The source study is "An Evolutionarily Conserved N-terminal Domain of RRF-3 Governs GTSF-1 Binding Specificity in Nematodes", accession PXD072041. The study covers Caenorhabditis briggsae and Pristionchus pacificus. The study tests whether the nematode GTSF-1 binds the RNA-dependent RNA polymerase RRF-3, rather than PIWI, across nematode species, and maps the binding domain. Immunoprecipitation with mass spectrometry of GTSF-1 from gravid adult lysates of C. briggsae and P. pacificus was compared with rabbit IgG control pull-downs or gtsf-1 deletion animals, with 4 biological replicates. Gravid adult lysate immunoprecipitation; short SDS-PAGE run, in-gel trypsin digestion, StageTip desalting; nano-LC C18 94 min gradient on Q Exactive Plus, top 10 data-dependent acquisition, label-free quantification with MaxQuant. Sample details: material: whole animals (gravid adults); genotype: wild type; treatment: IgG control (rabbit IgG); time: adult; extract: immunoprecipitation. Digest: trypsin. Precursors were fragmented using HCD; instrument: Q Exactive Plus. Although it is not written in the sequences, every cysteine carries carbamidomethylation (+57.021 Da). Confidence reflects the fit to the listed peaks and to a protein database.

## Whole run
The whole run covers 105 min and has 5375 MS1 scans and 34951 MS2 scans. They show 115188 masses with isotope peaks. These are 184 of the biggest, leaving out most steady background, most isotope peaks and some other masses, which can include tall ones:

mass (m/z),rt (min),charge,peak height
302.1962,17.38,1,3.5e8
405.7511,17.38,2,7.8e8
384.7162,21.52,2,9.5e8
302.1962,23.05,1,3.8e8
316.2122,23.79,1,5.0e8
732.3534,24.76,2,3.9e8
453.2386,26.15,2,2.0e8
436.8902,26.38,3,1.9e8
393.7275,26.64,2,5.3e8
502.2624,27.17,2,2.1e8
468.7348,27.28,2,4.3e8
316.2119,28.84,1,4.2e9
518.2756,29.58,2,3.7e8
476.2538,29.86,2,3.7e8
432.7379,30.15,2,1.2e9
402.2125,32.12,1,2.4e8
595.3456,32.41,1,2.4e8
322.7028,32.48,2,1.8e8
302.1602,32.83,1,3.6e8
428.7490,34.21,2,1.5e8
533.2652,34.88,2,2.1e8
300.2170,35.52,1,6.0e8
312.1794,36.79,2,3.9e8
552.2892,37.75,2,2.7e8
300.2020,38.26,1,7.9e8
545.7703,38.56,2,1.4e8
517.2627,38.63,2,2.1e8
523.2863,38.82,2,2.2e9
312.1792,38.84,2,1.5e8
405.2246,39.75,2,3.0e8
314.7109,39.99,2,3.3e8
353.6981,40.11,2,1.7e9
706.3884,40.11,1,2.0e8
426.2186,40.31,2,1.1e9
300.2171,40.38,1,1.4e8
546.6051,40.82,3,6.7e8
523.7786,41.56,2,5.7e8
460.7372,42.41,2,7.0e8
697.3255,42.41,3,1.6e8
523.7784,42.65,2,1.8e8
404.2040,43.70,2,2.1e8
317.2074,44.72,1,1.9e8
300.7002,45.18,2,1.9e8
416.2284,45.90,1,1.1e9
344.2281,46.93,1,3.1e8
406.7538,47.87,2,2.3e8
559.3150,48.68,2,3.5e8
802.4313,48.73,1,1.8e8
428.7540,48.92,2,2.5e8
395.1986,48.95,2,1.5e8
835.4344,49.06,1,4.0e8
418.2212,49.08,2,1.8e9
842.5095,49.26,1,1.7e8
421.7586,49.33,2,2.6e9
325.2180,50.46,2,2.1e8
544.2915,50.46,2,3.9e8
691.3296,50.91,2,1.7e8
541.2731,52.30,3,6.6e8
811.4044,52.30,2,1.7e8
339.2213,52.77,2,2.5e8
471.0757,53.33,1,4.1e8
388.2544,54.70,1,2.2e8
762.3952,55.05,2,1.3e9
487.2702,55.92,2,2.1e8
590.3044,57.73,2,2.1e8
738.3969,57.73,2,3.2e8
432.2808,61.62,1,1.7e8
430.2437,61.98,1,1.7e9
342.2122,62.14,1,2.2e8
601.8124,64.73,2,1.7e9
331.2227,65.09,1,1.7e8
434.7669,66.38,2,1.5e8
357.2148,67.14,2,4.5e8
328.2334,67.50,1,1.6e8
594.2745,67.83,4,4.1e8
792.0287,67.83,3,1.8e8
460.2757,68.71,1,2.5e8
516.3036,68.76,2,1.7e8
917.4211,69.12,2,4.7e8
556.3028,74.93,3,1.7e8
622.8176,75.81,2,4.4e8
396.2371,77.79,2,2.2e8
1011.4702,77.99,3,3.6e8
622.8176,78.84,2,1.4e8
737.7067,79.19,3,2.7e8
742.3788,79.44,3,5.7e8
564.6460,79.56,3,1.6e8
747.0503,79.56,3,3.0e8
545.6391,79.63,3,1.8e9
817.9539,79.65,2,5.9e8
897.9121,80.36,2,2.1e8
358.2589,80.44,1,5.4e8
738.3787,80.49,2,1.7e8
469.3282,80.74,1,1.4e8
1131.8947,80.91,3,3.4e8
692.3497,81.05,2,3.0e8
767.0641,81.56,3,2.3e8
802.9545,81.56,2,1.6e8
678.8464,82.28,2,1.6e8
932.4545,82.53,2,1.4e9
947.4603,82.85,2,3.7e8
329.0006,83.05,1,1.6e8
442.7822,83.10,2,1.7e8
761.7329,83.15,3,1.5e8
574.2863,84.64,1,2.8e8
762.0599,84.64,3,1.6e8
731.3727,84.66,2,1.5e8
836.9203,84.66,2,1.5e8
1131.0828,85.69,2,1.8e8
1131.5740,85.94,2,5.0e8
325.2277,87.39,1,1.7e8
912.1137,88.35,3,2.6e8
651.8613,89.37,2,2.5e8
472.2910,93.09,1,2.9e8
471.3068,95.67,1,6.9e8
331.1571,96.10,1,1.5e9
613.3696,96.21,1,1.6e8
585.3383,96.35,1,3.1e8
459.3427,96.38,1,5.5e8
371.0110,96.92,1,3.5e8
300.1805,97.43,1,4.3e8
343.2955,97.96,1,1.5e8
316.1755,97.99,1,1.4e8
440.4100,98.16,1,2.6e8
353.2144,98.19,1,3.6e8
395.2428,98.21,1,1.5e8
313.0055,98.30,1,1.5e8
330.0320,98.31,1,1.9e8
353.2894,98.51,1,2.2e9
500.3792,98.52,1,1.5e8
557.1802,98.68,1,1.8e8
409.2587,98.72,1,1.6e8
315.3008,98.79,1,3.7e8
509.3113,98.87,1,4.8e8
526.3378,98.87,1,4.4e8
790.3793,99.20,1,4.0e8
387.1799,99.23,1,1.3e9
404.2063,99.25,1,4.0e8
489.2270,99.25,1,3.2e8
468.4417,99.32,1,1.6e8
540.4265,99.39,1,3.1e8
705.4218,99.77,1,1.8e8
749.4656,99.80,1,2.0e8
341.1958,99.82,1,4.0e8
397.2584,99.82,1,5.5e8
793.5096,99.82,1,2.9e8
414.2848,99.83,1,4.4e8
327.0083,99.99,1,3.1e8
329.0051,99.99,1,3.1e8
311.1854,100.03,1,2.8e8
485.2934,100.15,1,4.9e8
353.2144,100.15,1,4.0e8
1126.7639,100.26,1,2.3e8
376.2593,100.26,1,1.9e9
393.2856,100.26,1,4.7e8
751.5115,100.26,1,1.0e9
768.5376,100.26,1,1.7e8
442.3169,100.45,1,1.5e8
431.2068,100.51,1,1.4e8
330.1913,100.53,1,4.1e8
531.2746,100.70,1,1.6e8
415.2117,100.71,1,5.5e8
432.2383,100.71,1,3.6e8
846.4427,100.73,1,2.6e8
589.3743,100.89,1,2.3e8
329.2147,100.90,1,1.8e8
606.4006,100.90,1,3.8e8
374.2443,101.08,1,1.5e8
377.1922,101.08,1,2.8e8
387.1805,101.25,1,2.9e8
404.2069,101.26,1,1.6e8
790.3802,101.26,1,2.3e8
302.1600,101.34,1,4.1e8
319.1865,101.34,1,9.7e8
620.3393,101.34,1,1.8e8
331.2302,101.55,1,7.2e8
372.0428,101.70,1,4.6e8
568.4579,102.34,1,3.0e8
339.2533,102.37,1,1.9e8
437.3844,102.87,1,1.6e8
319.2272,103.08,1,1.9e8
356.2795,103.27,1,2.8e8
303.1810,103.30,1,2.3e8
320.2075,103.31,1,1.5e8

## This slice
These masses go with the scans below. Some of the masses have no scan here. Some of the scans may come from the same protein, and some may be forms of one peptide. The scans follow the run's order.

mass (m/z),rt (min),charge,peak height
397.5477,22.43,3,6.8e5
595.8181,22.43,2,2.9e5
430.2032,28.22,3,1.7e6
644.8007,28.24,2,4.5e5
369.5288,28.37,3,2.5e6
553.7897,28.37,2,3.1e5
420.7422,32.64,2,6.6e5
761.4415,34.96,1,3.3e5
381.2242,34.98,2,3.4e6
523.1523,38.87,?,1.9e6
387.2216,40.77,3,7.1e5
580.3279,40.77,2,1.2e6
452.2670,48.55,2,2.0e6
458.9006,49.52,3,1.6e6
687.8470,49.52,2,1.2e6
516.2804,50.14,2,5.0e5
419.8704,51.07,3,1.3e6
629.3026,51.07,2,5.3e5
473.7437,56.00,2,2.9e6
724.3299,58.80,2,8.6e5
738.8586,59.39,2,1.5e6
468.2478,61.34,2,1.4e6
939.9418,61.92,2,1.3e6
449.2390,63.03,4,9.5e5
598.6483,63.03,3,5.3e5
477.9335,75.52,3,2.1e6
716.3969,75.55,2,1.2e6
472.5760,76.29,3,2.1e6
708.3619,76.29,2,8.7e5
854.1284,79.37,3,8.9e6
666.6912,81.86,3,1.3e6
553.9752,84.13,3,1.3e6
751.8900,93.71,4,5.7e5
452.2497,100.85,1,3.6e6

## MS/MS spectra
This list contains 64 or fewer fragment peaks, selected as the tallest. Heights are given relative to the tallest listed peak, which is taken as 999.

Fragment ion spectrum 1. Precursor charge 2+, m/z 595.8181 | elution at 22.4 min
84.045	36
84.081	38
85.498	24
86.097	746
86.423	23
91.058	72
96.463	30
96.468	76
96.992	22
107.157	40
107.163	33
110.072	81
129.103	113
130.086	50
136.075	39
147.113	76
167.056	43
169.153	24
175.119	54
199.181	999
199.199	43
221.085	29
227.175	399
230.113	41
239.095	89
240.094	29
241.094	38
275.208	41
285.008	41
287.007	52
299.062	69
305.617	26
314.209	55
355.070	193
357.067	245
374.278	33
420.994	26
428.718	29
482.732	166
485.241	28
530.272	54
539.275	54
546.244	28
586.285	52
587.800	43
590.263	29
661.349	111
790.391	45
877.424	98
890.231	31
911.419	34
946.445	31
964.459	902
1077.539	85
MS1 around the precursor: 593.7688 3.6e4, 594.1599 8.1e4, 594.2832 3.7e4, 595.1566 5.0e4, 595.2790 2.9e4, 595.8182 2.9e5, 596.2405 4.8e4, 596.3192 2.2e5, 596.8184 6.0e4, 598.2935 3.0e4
Top hit: IISSEGDDVKK [very high]
Peak identities: 147.113 [y(1)], 275.208 [y(2)], 374.278 [y(3)], 661.349 [y(6)], 790.391 [y(7)], 877.424 [y(8)], 964.459 [y(9)], 482.732 [y(9)++], 1077.539 [y(10)], 539.275 [y(10)++], 227.175 [b(2)], 314.209 [b(3)], 129.103 [y(1)-H2O], 130.086 [y(1)-NH3], 946.445 [y(9)-H2O], 199.181 [a(2)], 84.045 [Imm-E-H2O], 84.081 [Imm-K-NH3], 86.097 [Imm-L/I]

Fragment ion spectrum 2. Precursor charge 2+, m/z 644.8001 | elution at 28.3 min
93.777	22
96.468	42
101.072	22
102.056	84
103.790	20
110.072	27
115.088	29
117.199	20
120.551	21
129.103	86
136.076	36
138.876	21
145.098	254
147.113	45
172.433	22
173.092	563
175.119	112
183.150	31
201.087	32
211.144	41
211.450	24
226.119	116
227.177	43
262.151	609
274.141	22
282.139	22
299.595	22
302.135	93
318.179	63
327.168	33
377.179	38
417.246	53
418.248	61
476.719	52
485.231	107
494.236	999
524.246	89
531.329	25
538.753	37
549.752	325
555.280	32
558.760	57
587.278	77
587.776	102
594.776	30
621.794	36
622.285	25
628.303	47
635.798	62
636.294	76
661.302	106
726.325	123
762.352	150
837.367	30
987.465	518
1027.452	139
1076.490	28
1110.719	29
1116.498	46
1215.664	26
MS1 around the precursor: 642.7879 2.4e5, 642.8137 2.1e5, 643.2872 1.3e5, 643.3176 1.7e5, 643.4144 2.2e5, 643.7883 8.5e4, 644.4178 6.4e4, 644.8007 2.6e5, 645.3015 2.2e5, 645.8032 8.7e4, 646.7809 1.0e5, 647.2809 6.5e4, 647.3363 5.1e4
Top hit: TAEPQTHFDSR [very high]
Peak identities: 175.119 [y(1)], 262.151 [y(2)], 377.179 [y(3)], 524.246 [y(4)], 661.302 [y(5)], 762.352 [y(6)], 987.465 [y(8)], 494.236 [y(8)++], 1116.498 [y(9)], 558.760 [y(9)++], 173.092 [b(2)], 302.135 [b(3)], 1027.452 [b(9)], 485.231 [y(8)-H2O++], 549.752 [y(9)-H2O++], 145.098 [a(2)], 274.141 [a(3)], 635.798 [precursor-H2O++], 201.087 [internal-AE], 226.119 [internal-PQ], 327.168 [internal-PQT], 726.325 [internal-PQTHFD], 101.072 [Imm-Q], 102.056 [Imm-E], 110.072 [Imm-H], 636.294 [precursor-H2O++ isotope]

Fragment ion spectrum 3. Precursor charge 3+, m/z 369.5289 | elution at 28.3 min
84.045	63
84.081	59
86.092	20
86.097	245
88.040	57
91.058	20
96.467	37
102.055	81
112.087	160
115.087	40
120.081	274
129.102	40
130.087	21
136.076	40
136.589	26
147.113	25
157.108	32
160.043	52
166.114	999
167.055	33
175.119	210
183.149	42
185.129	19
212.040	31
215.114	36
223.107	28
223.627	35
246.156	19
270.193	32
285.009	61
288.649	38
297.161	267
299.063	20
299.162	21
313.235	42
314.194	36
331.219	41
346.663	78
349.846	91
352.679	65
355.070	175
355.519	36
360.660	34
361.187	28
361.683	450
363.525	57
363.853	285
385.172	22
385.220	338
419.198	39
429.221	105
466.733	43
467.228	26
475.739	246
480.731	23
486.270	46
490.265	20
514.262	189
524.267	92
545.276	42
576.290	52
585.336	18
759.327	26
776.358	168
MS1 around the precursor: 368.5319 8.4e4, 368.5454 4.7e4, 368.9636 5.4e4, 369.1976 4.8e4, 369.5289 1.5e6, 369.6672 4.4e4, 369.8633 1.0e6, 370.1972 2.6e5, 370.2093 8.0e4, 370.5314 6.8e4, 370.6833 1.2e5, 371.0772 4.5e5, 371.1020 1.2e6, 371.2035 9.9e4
Top hit: RLDEFDRR [very high]
Peak identities: 175.119 [y(1)], 331.219 [y(2)], 166.114 [y(2)++], 223.627 [y(3)++], 297.161 [y(4)++], 361.683 [y(5)++], 419.198 [y(6)++], 475.739 [y(7)++], 270.193 [b(2)], 385.220 [b(3)], 514.262 [b(4)], 776.358 [b(6)], 466.733 [b(7)++], 157.108 [y(1)-H2O], 314.194 [y(2)-NH3], 429.221 [y(3)-NH3], 215.114 [y(3)-NH3++], 576.290 [y(4)-NH3], 288.649 [y(4)-NH3++], 352.679 [y(5)-H2O++], 467.228 [y(7)-NH3++], 759.327 [b(6)-NH3], 486.270 [a(4)], 363.525 [precursor-H2O+++], 363.853 [precursor-NH3+++], 84.045 [Imm-E-H2O], 86.097 [Imm-L/I], 88.040 [Imm-D], 102.055 [Imm-E], 112.087 [Imm-R-NH3], 120.081 [Imm-F]

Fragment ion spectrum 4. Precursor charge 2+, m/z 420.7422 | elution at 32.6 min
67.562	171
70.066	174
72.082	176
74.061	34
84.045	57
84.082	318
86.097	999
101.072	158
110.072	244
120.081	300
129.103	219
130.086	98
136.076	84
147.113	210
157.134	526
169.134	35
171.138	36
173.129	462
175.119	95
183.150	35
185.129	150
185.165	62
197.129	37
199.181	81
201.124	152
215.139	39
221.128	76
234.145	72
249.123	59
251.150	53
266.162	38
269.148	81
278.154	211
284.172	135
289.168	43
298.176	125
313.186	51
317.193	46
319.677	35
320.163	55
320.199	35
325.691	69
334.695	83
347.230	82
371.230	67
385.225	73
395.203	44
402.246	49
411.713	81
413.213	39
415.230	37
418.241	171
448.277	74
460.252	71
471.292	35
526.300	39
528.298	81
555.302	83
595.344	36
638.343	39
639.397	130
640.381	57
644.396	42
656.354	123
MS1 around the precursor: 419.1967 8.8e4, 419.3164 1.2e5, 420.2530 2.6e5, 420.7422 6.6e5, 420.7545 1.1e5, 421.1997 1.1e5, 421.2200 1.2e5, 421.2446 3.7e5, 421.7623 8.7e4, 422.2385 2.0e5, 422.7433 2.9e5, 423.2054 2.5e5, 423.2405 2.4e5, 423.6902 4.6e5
Top hit: ALQMLHK [moderate]
Peak identities: 147.113 [y(1)], 284.172 [y(2)], 528.298 [y(4)], 656.354 [y(5)], 385.225 [y(6)++], 185.129 [b(2)], 313.186 [b(3)], 129.103 [y(1)-H2O], 130.086 [y(1)-NH3], 266.162 [y(2)-H2O], 157.134 [a(2)], 84.045 [Imm-Q-NH3], 84.082 [Imm-K-NH3], 86.097 [Imm-L/I], 101.072 [Imm-Q], 110.072 [Imm-H]

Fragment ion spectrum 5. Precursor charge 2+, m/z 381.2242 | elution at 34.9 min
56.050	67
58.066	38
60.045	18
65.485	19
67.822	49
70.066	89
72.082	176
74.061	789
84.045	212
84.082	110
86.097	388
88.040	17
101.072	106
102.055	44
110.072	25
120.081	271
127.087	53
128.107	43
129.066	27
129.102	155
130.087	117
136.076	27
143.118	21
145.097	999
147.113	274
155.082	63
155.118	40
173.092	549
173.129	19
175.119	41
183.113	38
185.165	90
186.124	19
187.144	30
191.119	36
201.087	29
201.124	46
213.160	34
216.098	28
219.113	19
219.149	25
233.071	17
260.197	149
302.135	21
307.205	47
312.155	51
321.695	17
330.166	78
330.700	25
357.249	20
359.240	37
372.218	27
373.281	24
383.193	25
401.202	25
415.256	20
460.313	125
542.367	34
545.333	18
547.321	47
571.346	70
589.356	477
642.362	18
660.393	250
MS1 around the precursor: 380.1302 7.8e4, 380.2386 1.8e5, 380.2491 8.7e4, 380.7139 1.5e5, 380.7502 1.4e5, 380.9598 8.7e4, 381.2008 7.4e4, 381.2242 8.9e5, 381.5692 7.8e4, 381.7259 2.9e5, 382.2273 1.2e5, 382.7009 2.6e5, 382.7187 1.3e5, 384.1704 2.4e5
Top hit: TAESLIK [very high]
Peak identities: 147.113 [y(1)], 260.197 [y(2)], 373.281 [y(3)], 460.313 [y(4)], 589.356 [y(5)], 660.393 [y(6)], 330.700 [y(6)++], 173.092 [b(2)], 302.135 [b(3)], 129.102 [y(1)-H2O], 130.087 [y(1)-NH3], 571.346 [y(5)-H2O], 321.695 [y(6)-H2O++], 155.082 [b(2)-H2O], 74.061 [a(1)], 145.097 [a(2)], 372.218 [precursor-H2O++], 173.129 [internal-SL-CO], 183.113 [internal-SL-H2O], 201.087 [internal-AE], 201.124 [internal-SL], 312.155 [internal-ESL-H2O], 330.166 [internal-ESL], 401.202 [internal-AESL], 60.045 [Imm-S], 84.045 [Imm-E-H2O], 84.082 [Imm-K-NH3], 86.097 [Imm-L/I], 102.055 [Imm-E]

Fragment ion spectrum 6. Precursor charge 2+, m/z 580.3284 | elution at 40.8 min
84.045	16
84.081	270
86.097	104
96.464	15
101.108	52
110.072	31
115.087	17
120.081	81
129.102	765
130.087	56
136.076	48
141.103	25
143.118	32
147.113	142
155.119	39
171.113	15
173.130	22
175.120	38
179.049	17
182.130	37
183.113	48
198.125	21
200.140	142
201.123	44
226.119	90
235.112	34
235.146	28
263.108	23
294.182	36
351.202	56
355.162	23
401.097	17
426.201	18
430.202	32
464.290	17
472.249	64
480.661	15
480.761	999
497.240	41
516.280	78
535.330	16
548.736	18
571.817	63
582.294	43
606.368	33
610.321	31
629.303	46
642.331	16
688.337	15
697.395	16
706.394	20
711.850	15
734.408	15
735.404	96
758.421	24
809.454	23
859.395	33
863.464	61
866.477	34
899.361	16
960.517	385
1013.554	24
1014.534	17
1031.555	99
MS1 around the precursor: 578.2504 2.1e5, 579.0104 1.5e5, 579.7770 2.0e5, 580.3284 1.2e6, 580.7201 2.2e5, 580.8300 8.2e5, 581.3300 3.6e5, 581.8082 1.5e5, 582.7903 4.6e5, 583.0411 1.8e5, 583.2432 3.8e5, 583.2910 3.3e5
Top hit: KAPQEAAIGFK [very high]
Peak identities: 147.113 [y(1)], 294.182 [y(2)], 351.202 [y(3)], 464.290 [y(4)], 535.330 [y(5)], 606.368 [y(6)], 735.404 [y(7)], 863.464 [y(8)], 960.517 [y(9)], 480.761 [y(9)++], 1031.555 [y(10)], 516.280 [y(10)++], 200.140 [b(2)], 809.454 [b(8)], 866.477 [b(9)], 1013.554 [b(10)], 129.102 [y(1)-H2O], 130.087 [y(1)-NH3], 472.249 [y(9)-NH3++], 1014.534 [y(10)-NH3], 182.130 [b(2)-H2O], 183.113 [b(2)-NH3], 101.108 [a(1)], 571.817 [precursor-NH3++], 143.118 [internal-IG-CO], 171.113 [internal-IG], 198.125 [internal-PQ-CO], 226.119 [internal-PQ], 355.162 [internal-PQE], 426.201 [internal-APQE], 497.240 [internal-PQEAA], 610.321 [internal-PQEAAI], 84.045 [Imm-E-H2O], 84.081 [Imm-K-NH3], 86.097 [Imm-L/I], 120.081 [Imm-F]

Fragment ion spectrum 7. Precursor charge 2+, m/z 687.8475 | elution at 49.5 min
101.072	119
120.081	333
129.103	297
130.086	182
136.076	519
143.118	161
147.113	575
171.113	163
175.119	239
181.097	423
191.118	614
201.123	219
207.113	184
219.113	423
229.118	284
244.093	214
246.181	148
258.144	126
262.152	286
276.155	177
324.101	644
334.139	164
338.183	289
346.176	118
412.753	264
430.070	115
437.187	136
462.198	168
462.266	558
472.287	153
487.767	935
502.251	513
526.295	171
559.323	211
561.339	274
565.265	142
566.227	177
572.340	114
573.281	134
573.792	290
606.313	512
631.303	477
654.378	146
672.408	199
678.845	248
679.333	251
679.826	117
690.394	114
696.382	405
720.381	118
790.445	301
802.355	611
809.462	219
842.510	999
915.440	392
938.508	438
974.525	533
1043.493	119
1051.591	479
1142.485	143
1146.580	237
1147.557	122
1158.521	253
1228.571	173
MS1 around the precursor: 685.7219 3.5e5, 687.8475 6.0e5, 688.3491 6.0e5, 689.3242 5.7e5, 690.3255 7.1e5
Top hit: YCLELHNQAVK [very high]
Peak identities: 147.113 [y(1)], 246.181 [y(2)], 559.323 [y(5)], 696.382 [y(6)], 809.462 [y(7)], 938.508 [y(8)], 1051.591 [y(9)], 526.295 [y(9)++], 606.313 [y(10)++], 324.101 [b(2)], 437.187 [b(3)], 566.227 [b(4)], 565.265 [b(9)++], 1228.571 [b(10)], 129.103 [y(1)-H2O], 130.086 [y(1)-NH3], 678.845 [precursor-H2O++], 679.333 [precursor-NH3++], 101.072 [Imm-Q], 136.076 [Imm-Y]

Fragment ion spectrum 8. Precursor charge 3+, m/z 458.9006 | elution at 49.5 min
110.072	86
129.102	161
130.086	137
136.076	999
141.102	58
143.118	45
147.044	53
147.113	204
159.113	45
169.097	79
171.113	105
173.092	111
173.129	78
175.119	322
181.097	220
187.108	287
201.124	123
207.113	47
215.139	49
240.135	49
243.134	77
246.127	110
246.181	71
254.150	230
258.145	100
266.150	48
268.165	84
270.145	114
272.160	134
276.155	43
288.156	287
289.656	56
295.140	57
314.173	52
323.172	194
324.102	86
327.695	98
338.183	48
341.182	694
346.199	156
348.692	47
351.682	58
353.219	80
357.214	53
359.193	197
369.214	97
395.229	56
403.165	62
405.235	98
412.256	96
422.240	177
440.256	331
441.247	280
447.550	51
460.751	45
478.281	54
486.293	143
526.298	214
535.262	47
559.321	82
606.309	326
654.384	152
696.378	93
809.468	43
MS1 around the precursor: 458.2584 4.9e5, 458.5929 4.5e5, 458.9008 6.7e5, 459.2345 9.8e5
Same neutral mass as scan 7, in a different charge state and at about the same time. Shared peaks include scan 7's b(2), y(1), y(2), y(5), y(6), y(7), y(9)++ and y(10)++.
Top hit: YCLELHNQAVK [very high]
Peak identities: 147.113 [y(1)], 246.181 [y(2)], 159.113 [y(3)++], 559.321 [y(5)], 696.378 [y(6)], 348.692 [y(6)++], 809.468 [y(7)], 405.235 [y(7)++], 526.298 [y(9)++], 606.309 [y(10)++], 324.102 [b(2)], 129.102 [y(1)-H2O], 130.086 [y(1)-NH3], 460.751 [y(8)-H2O++], 403.165 [internal-CLE], 110.072 [Imm-H], 136.076 [Imm-Y]

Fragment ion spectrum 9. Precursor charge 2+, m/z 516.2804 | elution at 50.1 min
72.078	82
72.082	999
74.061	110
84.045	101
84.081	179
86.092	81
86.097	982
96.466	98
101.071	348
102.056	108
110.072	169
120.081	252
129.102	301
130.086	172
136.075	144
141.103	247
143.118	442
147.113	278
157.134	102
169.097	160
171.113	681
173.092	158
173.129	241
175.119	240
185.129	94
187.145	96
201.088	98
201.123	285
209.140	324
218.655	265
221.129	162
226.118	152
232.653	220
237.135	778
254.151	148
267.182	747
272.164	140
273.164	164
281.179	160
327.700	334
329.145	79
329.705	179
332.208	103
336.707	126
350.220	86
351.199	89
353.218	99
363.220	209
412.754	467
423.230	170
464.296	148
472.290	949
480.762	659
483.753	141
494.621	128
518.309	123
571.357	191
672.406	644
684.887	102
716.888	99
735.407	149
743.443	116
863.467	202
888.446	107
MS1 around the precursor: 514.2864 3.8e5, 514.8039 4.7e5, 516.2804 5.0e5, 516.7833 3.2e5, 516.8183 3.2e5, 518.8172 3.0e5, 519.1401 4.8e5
Relative to scan 6, the neutral mass is about 128.10 Da lighter. The peaks in common include scan 6's y(1), y(3), y(7), y(8) and y(9)++.
Top hit: APQEAAIGFK [moderate]
Peak identities: 147.113 [y(1)], 351.199 [y(3)], 735.407 [y(7)], 863.467 [y(8)], 480.762 [y(9)++], 169.097 [b(2)], 129.102 [y(1)-H2O], 130.086 [y(1)-NH3], 423.230 [y(8)-H2O++], 141.103 [a(2)], 329.145 [internal-QEA], 84.045 [Imm-E-H2O], 84.081 [Imm-K-NH3], 86.097 [Imm-L/I], 101.071 [Imm-Q], 102.056 [Imm-E], 120.081 [Imm-F]

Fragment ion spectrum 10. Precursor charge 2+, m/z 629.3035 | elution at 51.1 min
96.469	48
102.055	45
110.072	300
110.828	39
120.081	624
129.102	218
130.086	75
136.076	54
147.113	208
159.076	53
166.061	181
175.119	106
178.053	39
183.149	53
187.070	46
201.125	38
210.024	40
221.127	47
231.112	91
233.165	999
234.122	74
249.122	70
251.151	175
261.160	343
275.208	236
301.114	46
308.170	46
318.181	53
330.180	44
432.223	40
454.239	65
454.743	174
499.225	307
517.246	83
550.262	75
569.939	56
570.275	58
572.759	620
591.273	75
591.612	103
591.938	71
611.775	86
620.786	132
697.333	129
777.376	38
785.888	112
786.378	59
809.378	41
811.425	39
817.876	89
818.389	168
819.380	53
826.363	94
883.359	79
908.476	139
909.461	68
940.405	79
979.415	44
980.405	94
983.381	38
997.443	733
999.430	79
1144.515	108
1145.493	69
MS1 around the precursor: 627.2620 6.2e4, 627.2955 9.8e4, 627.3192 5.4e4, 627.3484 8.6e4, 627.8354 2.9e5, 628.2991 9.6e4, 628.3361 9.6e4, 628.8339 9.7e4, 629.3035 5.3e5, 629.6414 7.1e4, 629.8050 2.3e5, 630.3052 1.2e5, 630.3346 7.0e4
Top hit: IFGDQFCDKK [very high]
Peak identities: 147.113 [y(1)], 275.208 [y(2)], 550.262 [y(4)], 697.333 [y(5)], 997.443 [y(8)], 499.225 [y(8)++], 1144.515 [y(9)], 572.759 [y(9)++], 261.160 [b(2)], 318.181 [b(3)], 983.381 [b(8)], 129.102 [y(1)-H2O], 130.086 [y(1)-NH3], 980.405 [y(8)-NH3], 233.165 [a(2)], 620.786 [precursor-NH3++], 301.114 [internal-GDQ], 120.081 [Imm-F]

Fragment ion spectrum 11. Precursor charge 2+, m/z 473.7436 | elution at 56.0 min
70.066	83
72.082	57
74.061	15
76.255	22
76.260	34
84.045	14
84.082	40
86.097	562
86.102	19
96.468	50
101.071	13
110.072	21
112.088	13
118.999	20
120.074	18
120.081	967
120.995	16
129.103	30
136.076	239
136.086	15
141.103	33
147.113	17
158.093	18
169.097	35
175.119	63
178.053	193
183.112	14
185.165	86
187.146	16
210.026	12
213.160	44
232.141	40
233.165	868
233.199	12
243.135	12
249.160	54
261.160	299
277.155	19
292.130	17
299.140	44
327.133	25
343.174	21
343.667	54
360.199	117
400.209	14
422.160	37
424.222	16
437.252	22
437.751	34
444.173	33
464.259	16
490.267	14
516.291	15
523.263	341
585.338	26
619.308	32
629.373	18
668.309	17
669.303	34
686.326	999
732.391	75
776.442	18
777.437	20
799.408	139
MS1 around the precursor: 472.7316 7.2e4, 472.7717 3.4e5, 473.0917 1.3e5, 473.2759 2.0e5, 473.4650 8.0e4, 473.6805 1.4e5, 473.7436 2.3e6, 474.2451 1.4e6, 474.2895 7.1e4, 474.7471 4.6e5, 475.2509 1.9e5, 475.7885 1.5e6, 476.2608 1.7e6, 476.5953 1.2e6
Top hit: FLYYQGR [very high]
Peak identities: 175.119 [y(1)], 232.141 [y(2)], 360.199 [y(3)], 523.263 [y(4)], 686.326 [y(5)], 343.667 [y(5)++], 799.408 [y(6)], 400.209 [y(6)++], 261.160 [b(2)], 424.222 [b(3)], 158.093 [y(1)-NH3], 343.174 [y(3)-NH3], 669.303 [y(5)-NH3], 233.165 [a(2)], 249.160 [internal-LY-CO], 277.155 [internal-LY], 292.130 [internal-YQ], 299.140 [internal-YY-CO], 327.133 [internal-YY], 84.045 [Imm-Q-NH3], 86.097 [Imm-L/I], 101.071 [Imm-Q], 112.088 [Imm-R-NH3], 120.081 [Imm-F], 136.076 [Imm-Y]

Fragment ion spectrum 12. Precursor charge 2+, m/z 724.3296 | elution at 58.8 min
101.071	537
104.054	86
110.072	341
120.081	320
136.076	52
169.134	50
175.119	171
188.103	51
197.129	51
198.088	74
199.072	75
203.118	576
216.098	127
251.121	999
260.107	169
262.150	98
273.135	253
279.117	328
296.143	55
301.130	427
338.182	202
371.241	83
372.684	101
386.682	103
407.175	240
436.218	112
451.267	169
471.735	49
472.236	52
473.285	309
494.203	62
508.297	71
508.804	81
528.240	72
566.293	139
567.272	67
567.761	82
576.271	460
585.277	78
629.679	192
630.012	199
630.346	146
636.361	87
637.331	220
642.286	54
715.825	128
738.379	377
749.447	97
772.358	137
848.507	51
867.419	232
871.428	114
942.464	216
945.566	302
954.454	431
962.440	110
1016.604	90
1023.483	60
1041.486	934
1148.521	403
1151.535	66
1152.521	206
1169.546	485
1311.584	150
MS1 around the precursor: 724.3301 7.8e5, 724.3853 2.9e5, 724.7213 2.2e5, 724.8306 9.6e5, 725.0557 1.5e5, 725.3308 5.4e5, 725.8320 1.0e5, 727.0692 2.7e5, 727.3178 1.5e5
Top hit: FMQSSETADIYR [very high]
Peak identities: 175.119 [y(1)], 338.182 [y(2)], 451.267 [y(3)], 566.293 [y(4)], 637.331 [y(5)], 738.379 [y(6)], 867.419 [y(7)], 954.454 [y(8)], 1041.486 [y(9)], 1169.546 [y(10)], 585.277 [y(10)++], 279.117 [b(2)], 407.175 [b(3)], 494.203 [b(4)], 1023.483 [y(9)-H2O], 1151.535 [y(10)-H2O], 1152.521 [y(10)-NH3], 576.271 [y(10)-H2O++], 642.286 [y(11)-NH3++], 251.121 [a(2)], 188.103 [internal-QS-CO], 198.088 [internal-QS-H2O], 216.098 [internal-QS], 260.107 [internal-MQ], 101.071 [Imm-Q], 104.054 [Imm-M], 120.081 [Imm-F], 136.076 [Imm-Y]

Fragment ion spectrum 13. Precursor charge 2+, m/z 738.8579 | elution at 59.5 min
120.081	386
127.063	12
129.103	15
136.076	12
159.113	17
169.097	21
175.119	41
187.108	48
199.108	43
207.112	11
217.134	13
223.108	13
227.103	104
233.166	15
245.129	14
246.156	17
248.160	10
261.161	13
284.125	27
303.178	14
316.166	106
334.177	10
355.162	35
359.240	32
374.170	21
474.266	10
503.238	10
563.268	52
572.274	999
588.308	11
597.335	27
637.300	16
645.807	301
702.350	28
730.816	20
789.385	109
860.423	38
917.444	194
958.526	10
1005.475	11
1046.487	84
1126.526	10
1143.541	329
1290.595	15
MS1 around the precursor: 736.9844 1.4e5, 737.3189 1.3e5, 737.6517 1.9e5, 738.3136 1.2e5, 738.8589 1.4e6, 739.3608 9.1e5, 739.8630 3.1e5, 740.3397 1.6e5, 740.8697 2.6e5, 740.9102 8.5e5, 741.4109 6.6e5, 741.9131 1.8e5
Top hit: VSFPEGASNNDLAR [very high]
Peak identities: 175.119 [y(1)], 246.156 [y(2)], 359.240 [y(3)], 474.266 [y(4)], 588.308 [y(5)], 702.350 [y(6)], 789.385 [y(7)], 860.423 [y(8)], 917.444 [y(9)], 1046.487 [y(10)], 1143.541 [y(11)], 572.274 [y(11)++], 645.807 [y(12)++], 187.108 [b(2)], 334.177 [b(3)], 563.268 [y(11)-H2O++], 637.300 [y(12)-NH3++], 169.097 [b(2)-H2O], 316.166 [b(3)-H2O], 159.113 [a(2)], 199.108 [internal-PE-CO], 217.134 [internal-FP-CO], 227.103 [internal-PE], 245.129 [internal-FP], 284.125 [internal-PEG], 355.162 [internal-PEGA], 374.170 [internal-FPE], 120.081 [Imm-F]

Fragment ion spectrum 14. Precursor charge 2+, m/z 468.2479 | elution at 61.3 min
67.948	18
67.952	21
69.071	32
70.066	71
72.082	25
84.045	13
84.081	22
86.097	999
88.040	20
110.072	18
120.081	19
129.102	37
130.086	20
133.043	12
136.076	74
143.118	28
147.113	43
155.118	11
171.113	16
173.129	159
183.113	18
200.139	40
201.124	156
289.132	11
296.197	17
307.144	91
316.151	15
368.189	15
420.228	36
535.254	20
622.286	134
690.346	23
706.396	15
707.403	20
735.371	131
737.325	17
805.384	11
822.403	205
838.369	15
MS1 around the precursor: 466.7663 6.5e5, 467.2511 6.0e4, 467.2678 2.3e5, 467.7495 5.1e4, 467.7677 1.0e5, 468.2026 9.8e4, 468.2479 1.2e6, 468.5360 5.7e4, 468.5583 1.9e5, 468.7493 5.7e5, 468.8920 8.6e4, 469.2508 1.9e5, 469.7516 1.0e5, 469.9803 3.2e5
Top hit: ISISDICK [very high]
Peak identities: 147.113 [y(1)], 307.144 [y(2)], 420.228 [y(3)], 535.254 [y(4)], 622.286 [y(5)], 735.371 [y(6)], 368.189 [y(6)++], 822.403 [y(7)], 201.124 [b(2)], 129.102 [y(1)-H2O], 130.086 [y(1)-NH3], 289.132 [y(2)-H2O], 805.384 [y(7)-NH3], 183.113 [b(2)-H2O], 296.197 [b(3)-H2O], 173.129 [a(2)], 316.151 [internal-ISD], 84.081 [Imm-K-NH3], 86.097 [Imm-L/I], 88.040 [Imm-D], 133.043 [Imm-C(cam)]

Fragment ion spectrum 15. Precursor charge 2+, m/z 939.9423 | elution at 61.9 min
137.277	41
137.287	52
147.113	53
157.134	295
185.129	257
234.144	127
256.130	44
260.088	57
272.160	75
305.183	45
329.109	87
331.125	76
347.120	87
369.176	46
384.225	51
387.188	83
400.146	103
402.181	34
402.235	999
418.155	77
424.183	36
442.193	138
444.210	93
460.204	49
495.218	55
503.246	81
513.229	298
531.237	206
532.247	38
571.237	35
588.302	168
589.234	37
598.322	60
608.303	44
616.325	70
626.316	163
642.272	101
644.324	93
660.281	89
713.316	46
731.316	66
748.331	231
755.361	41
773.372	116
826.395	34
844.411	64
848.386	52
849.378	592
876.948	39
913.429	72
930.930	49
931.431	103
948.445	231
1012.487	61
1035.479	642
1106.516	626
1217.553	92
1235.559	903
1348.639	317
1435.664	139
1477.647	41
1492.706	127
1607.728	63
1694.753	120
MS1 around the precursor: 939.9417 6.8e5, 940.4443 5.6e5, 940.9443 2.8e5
Top hit: AISDGSIEASVTCGEPASK [very high]
Peak identities: 147.113 [y(1)], 234.144 [y(2)], 305.183 [y(3)], 402.235 [y(4)], 588.302 [y(6)], 748.331 [y(7)], 849.378 [y(8)], 948.445 [y(9)], 1035.479 [y(10)], 1106.516 [y(11)], 1235.559 [y(12)], 1348.639 [y(13)], 1435.664 [y(14)], 1492.706 [y(15)], 1607.728 [y(16)], 1694.753 [y(17)], 185.129 [b(2)], 272.160 [b(3)], 387.188 [b(4)], 444.210 [b(5)], 531.237 [b(6)], 644.324 [b(7)], 773.372 [b(8)], 844.411 [b(9)], 931.431 [b(10)], 1477.647 [b(15)], 384.225 [y(4)-H2O], 1217.553 [y(12)-H2O], 369.176 [b(4)-H2O], 513.229 [b(6)-H2O], 626.316 [b(7)-H2O], 755.361 [b(8)-H2O], 826.395 [b(9)-H2O], 913.429 [b(10)-H2O], 1012.487 [b(11)-H2O], 157.134 [a(2)], 503.246 [a(6)], 930.930 [precursor-H2O++], 256.130 [internal-PAS], 260.088 [internal-SDG], 347.120 [internal-SDGS]

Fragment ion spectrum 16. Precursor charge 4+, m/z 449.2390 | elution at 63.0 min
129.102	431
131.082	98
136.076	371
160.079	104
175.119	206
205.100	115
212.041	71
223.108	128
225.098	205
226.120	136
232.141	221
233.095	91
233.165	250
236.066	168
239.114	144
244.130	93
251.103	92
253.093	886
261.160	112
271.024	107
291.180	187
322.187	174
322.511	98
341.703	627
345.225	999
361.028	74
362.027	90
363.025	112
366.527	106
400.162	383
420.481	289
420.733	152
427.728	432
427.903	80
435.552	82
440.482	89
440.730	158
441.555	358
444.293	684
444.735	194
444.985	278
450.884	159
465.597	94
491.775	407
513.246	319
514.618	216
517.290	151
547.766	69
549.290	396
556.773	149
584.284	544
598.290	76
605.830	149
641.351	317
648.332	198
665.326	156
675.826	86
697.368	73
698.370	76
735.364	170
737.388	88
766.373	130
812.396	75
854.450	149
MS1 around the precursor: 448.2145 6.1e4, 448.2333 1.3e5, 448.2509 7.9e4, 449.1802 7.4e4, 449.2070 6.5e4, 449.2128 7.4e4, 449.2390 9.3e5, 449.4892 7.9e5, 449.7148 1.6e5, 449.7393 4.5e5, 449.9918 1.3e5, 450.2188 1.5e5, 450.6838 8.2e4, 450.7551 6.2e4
Top hit: DHFLALDKGDTHVLGR [very high]
Peak identities: 175.119 [y(1)], 232.141 [y(2)], 345.225 [y(3)], 444.293 [y(4)], 291.180 [y(5)++], 341.703 [y(6)++], 854.450 [y(8)], 427.728 [y(8)++], 491.775 [y(9)++], 549.290 [y(10)++], 366.527 [y(10)+++], 605.830 [y(11)++], 641.351 [y(12)++], 427.903 [y(12)+++], 465.597 [y(13)+++], 514.618 [y(14)+++], 420.481 [y(15)++++], 253.093 [b(2)], 400.162 [b(3)], 513.246 [b(4)], 584.284 [b(5)], 697.368 [b(6)], 812.396 [b(7)], 556.773 [b(10)++], 675.826 [b(12)++], 450.884 [b(12)+++], 547.766 [b(10)-H2O++], 598.290 [b(11)-H2O++], 225.098 [a(2)], 444.735 [precursor-H2O++++], 444.985 [precursor-NH3++++], 233.165 [internal-FL-CO], 239.114 [internal-TH], 244.130 [internal-DK], 261.160 [internal-FL], 420.733 [y(15)++++ isotope]

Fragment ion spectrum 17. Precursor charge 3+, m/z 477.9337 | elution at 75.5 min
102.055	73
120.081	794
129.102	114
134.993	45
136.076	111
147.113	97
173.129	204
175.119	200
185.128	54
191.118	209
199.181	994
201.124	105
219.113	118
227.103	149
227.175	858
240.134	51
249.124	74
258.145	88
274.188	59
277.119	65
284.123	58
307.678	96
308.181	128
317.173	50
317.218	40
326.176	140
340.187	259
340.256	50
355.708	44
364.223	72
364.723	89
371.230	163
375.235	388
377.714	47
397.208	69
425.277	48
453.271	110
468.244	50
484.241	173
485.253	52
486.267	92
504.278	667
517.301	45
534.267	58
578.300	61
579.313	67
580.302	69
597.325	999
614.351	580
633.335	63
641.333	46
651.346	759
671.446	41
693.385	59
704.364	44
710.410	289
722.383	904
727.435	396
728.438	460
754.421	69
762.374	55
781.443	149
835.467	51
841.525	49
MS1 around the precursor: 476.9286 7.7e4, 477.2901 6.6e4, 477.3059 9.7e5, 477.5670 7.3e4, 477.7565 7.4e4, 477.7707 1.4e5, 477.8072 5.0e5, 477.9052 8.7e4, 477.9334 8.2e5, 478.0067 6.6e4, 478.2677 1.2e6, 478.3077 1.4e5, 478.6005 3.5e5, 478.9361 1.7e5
Top hit: KEPELIAFETVR [very high]
Peak identities: 175.119 [y(1)], 274.188 [y(2)], 375.235 [y(3)], 504.278 [y(4)], 651.346 [y(5)], 326.176 [y(5)++], 722.383 [y(6)], 835.467 [y(7)], 258.145 [b(2)], 484.241 [b(4)], 597.325 [b(5)], 710.410 [b(6)], 355.708 [b(6)++], 781.443 [b(7)], 486.267 [y(4)-H2O], 633.335 [y(5)-H2O], 317.173 [y(5)-H2O++], 240.134 [b(2)-H2O], 579.313 [b(5)-H2O], 580.302 [b(5)-NH3], 693.385 [b(6)-NH3], 173.129 [internal-TV-CO], 185.128 [internal-IA], 191.118 [internal-AF-CO], 199.181 [internal-LI-CO], 201.124 [internal-TV], 219.113 [internal-AF], 227.103 [internal-EP], 227.175 [internal-LI], 249.124 [internal-FE-CO], 277.119 [internal-FE], 340.187 [internal-PEL], 453.271 [internal-PELI], 102.055 [Imm-E], 120.081 [Imm-F]
Further peaks fit a co-eluting peptide: FRETVELQIGLK (3+, m/z 478.28): 147.113 [y(1)], 317.218 [y(3)], 534.267 [b(4)], 671.446 [y(6)], 762.374 [b(6)]

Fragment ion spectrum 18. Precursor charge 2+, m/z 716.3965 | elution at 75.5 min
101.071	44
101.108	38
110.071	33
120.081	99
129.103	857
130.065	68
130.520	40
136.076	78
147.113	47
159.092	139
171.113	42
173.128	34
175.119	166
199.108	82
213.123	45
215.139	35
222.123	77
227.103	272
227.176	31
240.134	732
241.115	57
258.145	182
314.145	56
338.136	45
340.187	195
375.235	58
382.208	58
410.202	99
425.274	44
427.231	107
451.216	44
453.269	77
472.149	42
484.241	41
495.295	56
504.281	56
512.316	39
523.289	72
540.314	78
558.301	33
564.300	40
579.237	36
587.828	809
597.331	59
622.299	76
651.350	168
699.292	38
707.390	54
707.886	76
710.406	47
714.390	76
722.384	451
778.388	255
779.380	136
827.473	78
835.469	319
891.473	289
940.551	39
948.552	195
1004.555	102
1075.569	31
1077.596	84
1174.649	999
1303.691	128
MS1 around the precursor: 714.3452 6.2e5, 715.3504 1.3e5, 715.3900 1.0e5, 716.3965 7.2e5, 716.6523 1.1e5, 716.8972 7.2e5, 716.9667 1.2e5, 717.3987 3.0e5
The same neutral mass as scan 17, in a different charge state and at about the same time. Recurring here: scan 17's b(5), b(6), y(1), y(3), y(4), y(5), y(6) and y(7).
Top hit: KEPELIAFETVR [very high]
Peak identities: 175.119 [y(1)], 375.235 [y(3)], 504.281 [y(4)], 651.350 [y(5)], 722.384 [y(6)], 835.469 [y(7)], 948.552 [y(8)], 1077.596 [y(9)], 1174.649 [y(10)], 587.828 [y(10)++], 1303.691 [y(11)], 258.145 [b(2)], 484.241 [b(4)], 597.331 [b(5)], 710.406 [b(6)], 240.134 [b(2)-H2O], 241.115 [b(2)-NH3], 101.108 [a(1)], 707.390 [precursor-H2O++], 707.886 [precursor-NH3++], 199.108 [internal-EP-CO], 227.103 [internal-EP], 227.176 [internal-LI], 340.187 [internal-PEL], 453.269 [internal-PELI], 120.081 [Imm-F]

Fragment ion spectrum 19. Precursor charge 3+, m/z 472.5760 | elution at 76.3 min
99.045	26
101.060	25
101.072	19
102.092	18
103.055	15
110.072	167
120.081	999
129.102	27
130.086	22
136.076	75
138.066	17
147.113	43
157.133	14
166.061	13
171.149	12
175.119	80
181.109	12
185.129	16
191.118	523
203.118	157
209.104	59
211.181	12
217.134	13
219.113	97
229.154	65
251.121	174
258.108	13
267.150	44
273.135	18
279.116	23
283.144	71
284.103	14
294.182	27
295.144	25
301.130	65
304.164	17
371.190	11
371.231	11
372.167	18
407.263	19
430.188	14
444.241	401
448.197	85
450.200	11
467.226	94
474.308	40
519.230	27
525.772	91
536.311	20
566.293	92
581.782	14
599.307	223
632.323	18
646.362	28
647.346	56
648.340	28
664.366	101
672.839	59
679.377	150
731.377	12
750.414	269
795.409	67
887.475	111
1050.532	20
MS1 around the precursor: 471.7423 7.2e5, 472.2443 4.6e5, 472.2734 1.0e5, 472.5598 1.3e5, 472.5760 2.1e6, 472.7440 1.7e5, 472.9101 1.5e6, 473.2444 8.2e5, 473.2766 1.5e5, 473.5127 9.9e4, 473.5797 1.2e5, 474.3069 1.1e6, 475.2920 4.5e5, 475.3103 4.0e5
Top hit: AFFYHALVYER [very high]
Peak identities: 175.119 [y(1)], 304.164 [y(2)], 467.226 [y(3)], 566.293 [y(4)], 679.377 [y(5)], 750.414 [y(6)], 887.475 [y(7)], 444.241 [y(7)++], 1050.532 [y(8)], 525.772 [y(8)++], 599.307 [y(9)++], 672.839 [y(10)++], 219.113 [b(2)], 450.200 [y(3)-NH3], 191.118 [a(2)], 157.133 [internal-AL-CO], 181.109 [internal-HA-CO], 185.129 [internal-AL], 209.104 [internal-HA], 267.150 [internal-FF-CO], 273.135 [internal-YH-CO], 295.144 [internal-FF], 301.130 [internal-YH], 372.167 [internal-YHA], 448.197 [internal-FYH], 110.072 [Imm-H], 120.081 [Imm-F], 136.076 [Imm-Y]

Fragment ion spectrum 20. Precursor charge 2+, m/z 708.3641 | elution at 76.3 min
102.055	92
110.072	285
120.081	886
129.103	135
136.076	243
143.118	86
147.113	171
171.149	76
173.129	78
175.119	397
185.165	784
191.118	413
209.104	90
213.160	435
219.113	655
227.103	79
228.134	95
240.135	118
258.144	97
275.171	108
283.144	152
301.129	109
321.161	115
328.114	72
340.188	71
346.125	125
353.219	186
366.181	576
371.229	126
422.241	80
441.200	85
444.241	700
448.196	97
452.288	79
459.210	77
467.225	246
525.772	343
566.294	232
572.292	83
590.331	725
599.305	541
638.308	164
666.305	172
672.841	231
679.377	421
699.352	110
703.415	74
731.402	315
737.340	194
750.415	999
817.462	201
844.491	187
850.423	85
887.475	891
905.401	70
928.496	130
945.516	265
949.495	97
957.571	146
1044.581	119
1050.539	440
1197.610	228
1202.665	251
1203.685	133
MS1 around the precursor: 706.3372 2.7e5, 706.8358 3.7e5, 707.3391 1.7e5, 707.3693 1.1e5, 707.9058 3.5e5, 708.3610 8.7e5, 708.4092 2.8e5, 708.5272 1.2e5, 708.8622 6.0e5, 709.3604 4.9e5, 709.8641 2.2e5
Same neutral mass as scan 19, in a different charge state and at about the same time. Recurring here: scan 19's y(5), y(6), y(7), y(7)++, y(8), y(8)++, y(9)++ and y(10)++.
Top hit: AFFYHALVYER [high]
Peak identities: 175.119 [y(1)], 467.225 [y(3)], 566.294 [y(4)], 679.377 [y(5)], 750.415 [y(6)], 887.475 [y(7)], 444.241 [y(7)++], 1050.539 [y(8)], 525.772 [y(8)++], 1197.610 [y(9)], 599.305 [y(9)++], 672.841 [y(10)++], 219.113 [b(2)], 366.181 [b(3)], 666.305 [b(5)], 737.340 [b(6)], 850.423 [b(7)], 949.495 [b(8)], 191.118 [a(2)], 638.308 [a(5)], 699.352 [precursor-H2O++], 209.104 [internal-HA], 301.129 [internal-YH], 448.196 [internal-FYH], 102.055 [Imm-E], 110.072 [Imm-H], 120.081 [Imm-F], 136.076 [Imm-Y]
Further peaks fit a co-eluting peptide: VLGTVQNIPAFQK (2+, m/z 707.91): 147.113 [y(1)], 213.160 [b(2)], 275.171 [y(2)], 371.229 [b(4)], 422.241 [y(3)], 590.331 [y(5)], 703.415 [y(6)], 817.462 [y(7)], 945.516 [y(8)], 1044.581 [y(9)]

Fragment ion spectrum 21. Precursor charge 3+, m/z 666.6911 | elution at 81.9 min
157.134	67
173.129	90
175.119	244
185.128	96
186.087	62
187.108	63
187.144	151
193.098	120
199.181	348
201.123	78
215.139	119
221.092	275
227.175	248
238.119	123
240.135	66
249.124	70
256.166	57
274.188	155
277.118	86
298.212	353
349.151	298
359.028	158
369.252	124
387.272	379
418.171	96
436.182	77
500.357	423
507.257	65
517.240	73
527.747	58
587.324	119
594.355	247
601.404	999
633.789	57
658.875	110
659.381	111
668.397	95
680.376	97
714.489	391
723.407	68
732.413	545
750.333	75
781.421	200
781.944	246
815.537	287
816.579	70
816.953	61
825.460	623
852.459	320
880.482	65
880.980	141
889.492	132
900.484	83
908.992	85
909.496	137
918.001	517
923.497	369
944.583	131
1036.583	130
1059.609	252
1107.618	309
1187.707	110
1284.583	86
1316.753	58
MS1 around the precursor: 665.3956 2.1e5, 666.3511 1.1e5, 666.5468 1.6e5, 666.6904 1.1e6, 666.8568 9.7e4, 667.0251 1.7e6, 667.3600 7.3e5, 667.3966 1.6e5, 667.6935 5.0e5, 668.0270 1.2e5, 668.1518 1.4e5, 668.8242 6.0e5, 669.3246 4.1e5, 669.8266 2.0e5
Top hit: YGQSVFEKDETLTLIVR [very high]
Peak identities: 175.119 [y(1)], 274.188 [y(2)], 387.272 [y(3)], 500.357 [y(4)], 601.404 [y(5)], 714.489 [y(6)], 815.537 [y(7)], 944.583 [y(8)], 1059.609 [y(9)], 1187.707 [y(10)], 594.355 [y(10)++], 1316.753 [y(11)], 658.875 [y(11)++], 732.413 [y(12)++], 781.944 [y(13)++], 825.460 [y(14)++], 889.492 [y(15)++], 918.001 [y(16)++], 221.092 [b(2)], 349.151 [b(3)], 436.182 [b(4)], 527.747 [b(9)++], 1284.583 [b(11)], 723.407 [y(12)-H2O++], 816.953 [y(14)-NH3++], 880.482 [y(15)-H2O++], 880.980 [y(15)-NH3++], 908.992 [y(16)-H2O++], 909.496 [y(16)-NH3++], 418.171 [b(4)-H2O], 517.240 [b(5)-H2O], 633.789 [b(11)-H2O++], 193.098 [a(2)], 186.087 [internal-GQ], 187.108 [internal-SV], 187.144 [internal-TL-CO], 199.181 [internal-LI-CO], 215.139 [internal-TL], 227.175 [internal-LI], 249.124 [internal-FE-CO], 277.118 [internal-FE], 659.381 [y(11)++ isotope]

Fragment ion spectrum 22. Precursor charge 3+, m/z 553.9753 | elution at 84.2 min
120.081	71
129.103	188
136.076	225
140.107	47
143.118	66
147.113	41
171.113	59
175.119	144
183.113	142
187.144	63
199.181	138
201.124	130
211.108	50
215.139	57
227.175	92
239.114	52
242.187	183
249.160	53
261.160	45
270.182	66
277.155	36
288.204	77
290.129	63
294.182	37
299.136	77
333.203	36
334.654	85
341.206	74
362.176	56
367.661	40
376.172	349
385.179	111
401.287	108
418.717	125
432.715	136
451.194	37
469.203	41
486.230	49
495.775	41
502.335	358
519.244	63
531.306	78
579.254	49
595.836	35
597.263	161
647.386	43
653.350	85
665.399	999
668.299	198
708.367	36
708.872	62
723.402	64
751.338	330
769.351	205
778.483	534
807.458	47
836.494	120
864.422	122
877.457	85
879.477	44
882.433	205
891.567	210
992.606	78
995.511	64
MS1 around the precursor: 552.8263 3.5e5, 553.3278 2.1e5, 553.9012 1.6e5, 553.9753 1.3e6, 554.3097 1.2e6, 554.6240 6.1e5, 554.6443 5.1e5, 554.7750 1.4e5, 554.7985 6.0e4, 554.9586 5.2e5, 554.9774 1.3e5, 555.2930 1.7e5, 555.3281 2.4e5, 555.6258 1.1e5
Top hit: HTETQATLIYTLLR [very high]
Peak identities: 175.119 [y(1)], 288.204 [y(2)], 401.287 [y(3)], 502.335 [y(4)], 665.399 [y(5)], 333.203 [y(5)++], 778.483 [y(6)], 891.567 [y(7)], 992.606 [y(8)], 239.114 [b(2)], 469.203 [b(4)], 597.263 [b(5)], 299.136 [b(5)++], 668.299 [b(6)], 334.654 [b(6)++], 769.351 [b(7)], 385.179 [b(7)++], 882.433 [b(8)], 995.511 [b(9)], 647.386 [y(5)-H2O], 451.194 [b(4)-H2O], 579.254 [b(5)-H2O], 290.129 [b(5)-H2O++], 751.338 [b(7)-H2O], 376.172 [b(7)-H2O++], 864.422 [b(8)-H2O], 432.715 [b(8)-H2O++], 187.144 [internal-TL-CO], 199.181 [internal-LI-CO], 215.139 [internal-TL], 227.175 [internal-LI], 249.160 [internal-IY-CO], 277.155 [internal-IY], 136.076 [Imm-Y]

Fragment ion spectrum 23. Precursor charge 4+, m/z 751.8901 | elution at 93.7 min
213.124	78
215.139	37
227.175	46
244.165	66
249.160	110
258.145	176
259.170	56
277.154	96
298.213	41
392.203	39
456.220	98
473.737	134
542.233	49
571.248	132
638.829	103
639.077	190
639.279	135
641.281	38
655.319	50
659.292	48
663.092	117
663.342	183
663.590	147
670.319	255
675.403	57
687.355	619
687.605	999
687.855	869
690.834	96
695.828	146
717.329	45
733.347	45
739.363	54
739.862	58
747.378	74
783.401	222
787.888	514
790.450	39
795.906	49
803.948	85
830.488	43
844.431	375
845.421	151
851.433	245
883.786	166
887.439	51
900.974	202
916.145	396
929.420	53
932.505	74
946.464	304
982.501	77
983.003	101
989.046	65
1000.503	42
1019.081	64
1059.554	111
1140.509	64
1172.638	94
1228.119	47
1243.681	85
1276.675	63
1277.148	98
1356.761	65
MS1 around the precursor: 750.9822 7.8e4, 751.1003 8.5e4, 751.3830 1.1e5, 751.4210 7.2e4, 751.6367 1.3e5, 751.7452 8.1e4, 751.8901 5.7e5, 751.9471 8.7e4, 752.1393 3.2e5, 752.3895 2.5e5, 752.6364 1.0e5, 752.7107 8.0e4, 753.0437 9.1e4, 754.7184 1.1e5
Top hit: TGVPPPPEAECYVHLLALIYLVDHGDK as its M+1 isotope [very high]
Peak identities: 456.220 [y(4)], 571.248 [y(5)], 670.319 [y(6)], 783.401 [y(7)], 392.203 [y(7)++], 946.464 [y(8)], 473.737 [y(8)++], 1059.554 [y(9)], 1172.638 [y(10)], 1243.681 [y(11)], 1356.761 [y(12)], 803.948 [y(14)++], 1228.119 [y(21)++], 851.433 [y(22)+++], 883.786 [y(23)+++], 916.145 [y(24)+++], 687.355 [y(24)++++], 258.145 [b(3)], 747.378 [precursor-NH3++++], 298.213 [internal-LLA], 687.605 [y(24)++++ isotope], 687.855 [y(24)++++ 2nd isotope]

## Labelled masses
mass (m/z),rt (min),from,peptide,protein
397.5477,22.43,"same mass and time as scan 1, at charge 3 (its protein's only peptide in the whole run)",IISSEGDDVKK,Abch-1 (A0A2A6CZ58) (rests on one peptide)
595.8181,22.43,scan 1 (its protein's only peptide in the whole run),IISSEGDDVKK,Abch-1 (A0A2A6CZ58) (rests on one peptide)
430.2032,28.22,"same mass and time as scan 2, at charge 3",TAEPQTHFDSR,Rpn-3 (A0A2A6CCR6)
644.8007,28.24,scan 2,TAEPQTHFDSR,Rpn-3 (A0A2A6CCR6)
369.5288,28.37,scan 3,RLDEFDRR,Rpn-3 (A0A2A6CCR6)
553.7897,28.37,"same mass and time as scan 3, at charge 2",RLDEFDRR,Rpn-3 (A0A2A6CCR6)
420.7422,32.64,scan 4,ALQMLHK (uncertain),"Rpn-3 (A0A2A6CCR6), if the peptide is right"
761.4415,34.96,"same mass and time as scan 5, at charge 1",TAESLIK,Rpn-3 (A0A2A6CCR6)
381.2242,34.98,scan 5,TAESLIK,Rpn-3 (A0A2A6CCR6)
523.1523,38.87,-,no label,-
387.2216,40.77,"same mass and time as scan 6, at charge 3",KAPQEAAIGFK,Rpn-3 (A0A2A6CCR6)
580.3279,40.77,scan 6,KAPQEAAIGFK,Rpn-3 (A0A2A6CCR6)
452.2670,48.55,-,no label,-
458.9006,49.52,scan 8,YCLELHNQAVK,Rpn-3 (A0A2A6CCR6)
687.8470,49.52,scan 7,YCLELHNQAVK,Rpn-3 (A0A2A6CCR6)
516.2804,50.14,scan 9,APQEAAIGFK (uncertain),"Rpn-3 (A0A2A6CCR6), if the peptide is right"
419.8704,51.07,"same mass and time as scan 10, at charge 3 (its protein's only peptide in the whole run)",IFGDQFCDKK,Glutathione S-transferase (A0A8R1YFE5) (rests on one peptide)
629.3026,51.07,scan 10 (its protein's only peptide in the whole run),IFGDQFCDKK,Glutathione S-transferase (A0A8R1YFE5) (rests on one peptide)
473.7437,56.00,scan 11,FLYYQGR,Rpn-3 (A0A2A6CCR6)
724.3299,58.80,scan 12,FMQSSETADIYR,Rpn-3 (A0A2A6CCR6)
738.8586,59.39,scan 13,VSFPEGASNNDLAR,Rpn-3 (A0A2A6CCR6)
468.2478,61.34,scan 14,ISISDICK,Rpn-3 (A0A2A6CCR6)
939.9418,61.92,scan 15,AISDGSIEASVTCGEPASK,Rpn-3 (A0A2A6CCR6)
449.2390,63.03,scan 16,DHFLALDKGDTHVLGR,Rpn-3 (A0A2A6CCR6)
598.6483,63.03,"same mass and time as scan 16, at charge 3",DHFLALDKGDTHVLGR,Rpn-3 (A0A2A6CCR6)
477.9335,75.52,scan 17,KEPELIAFETVR,Rpn-3 (A0A2A6CCR6)
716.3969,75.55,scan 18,KEPELIAFETVR,Rpn-3 (A0A2A6CCR6)
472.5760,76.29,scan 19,AFFYHALVYER,Rpn-3 (A0A2A6CCR6)
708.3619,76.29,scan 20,AFFYHALVYER,Rpn-3 (A0A2A6CCR6)
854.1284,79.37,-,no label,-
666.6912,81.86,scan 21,YGQSVFEKDETLTLIVR,Rpn-3 (A0A2A6CCR6)
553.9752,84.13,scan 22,HTETQATLIYTLLR,Rpn-3 (A0A2A6CCR6)
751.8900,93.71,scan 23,TGVPPPPEAECYVHLLALIYLVDHGDK as its M+1 isotope,Rpn-3 (A0A2A6CCR6)
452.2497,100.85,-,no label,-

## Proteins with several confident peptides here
- Scans 2, 3, 5, 6, 7, 8, 11, 12, 13, 14, 15, 16, 17, 18, 19, 20, 21, 22 and 23: 16 peptides of Rpn-3 (WBGene00281597, A0A2A6CCR6, Pristionchus pacificus). These scans cover residues 39-66, 202-228, 236-250, 259-269, 292-305, 323-343, 364-374, 431-447, 467-474, 491-509, 515-537 and 540-550 of its 590 residues. Scans 4 and 9 may belong here too.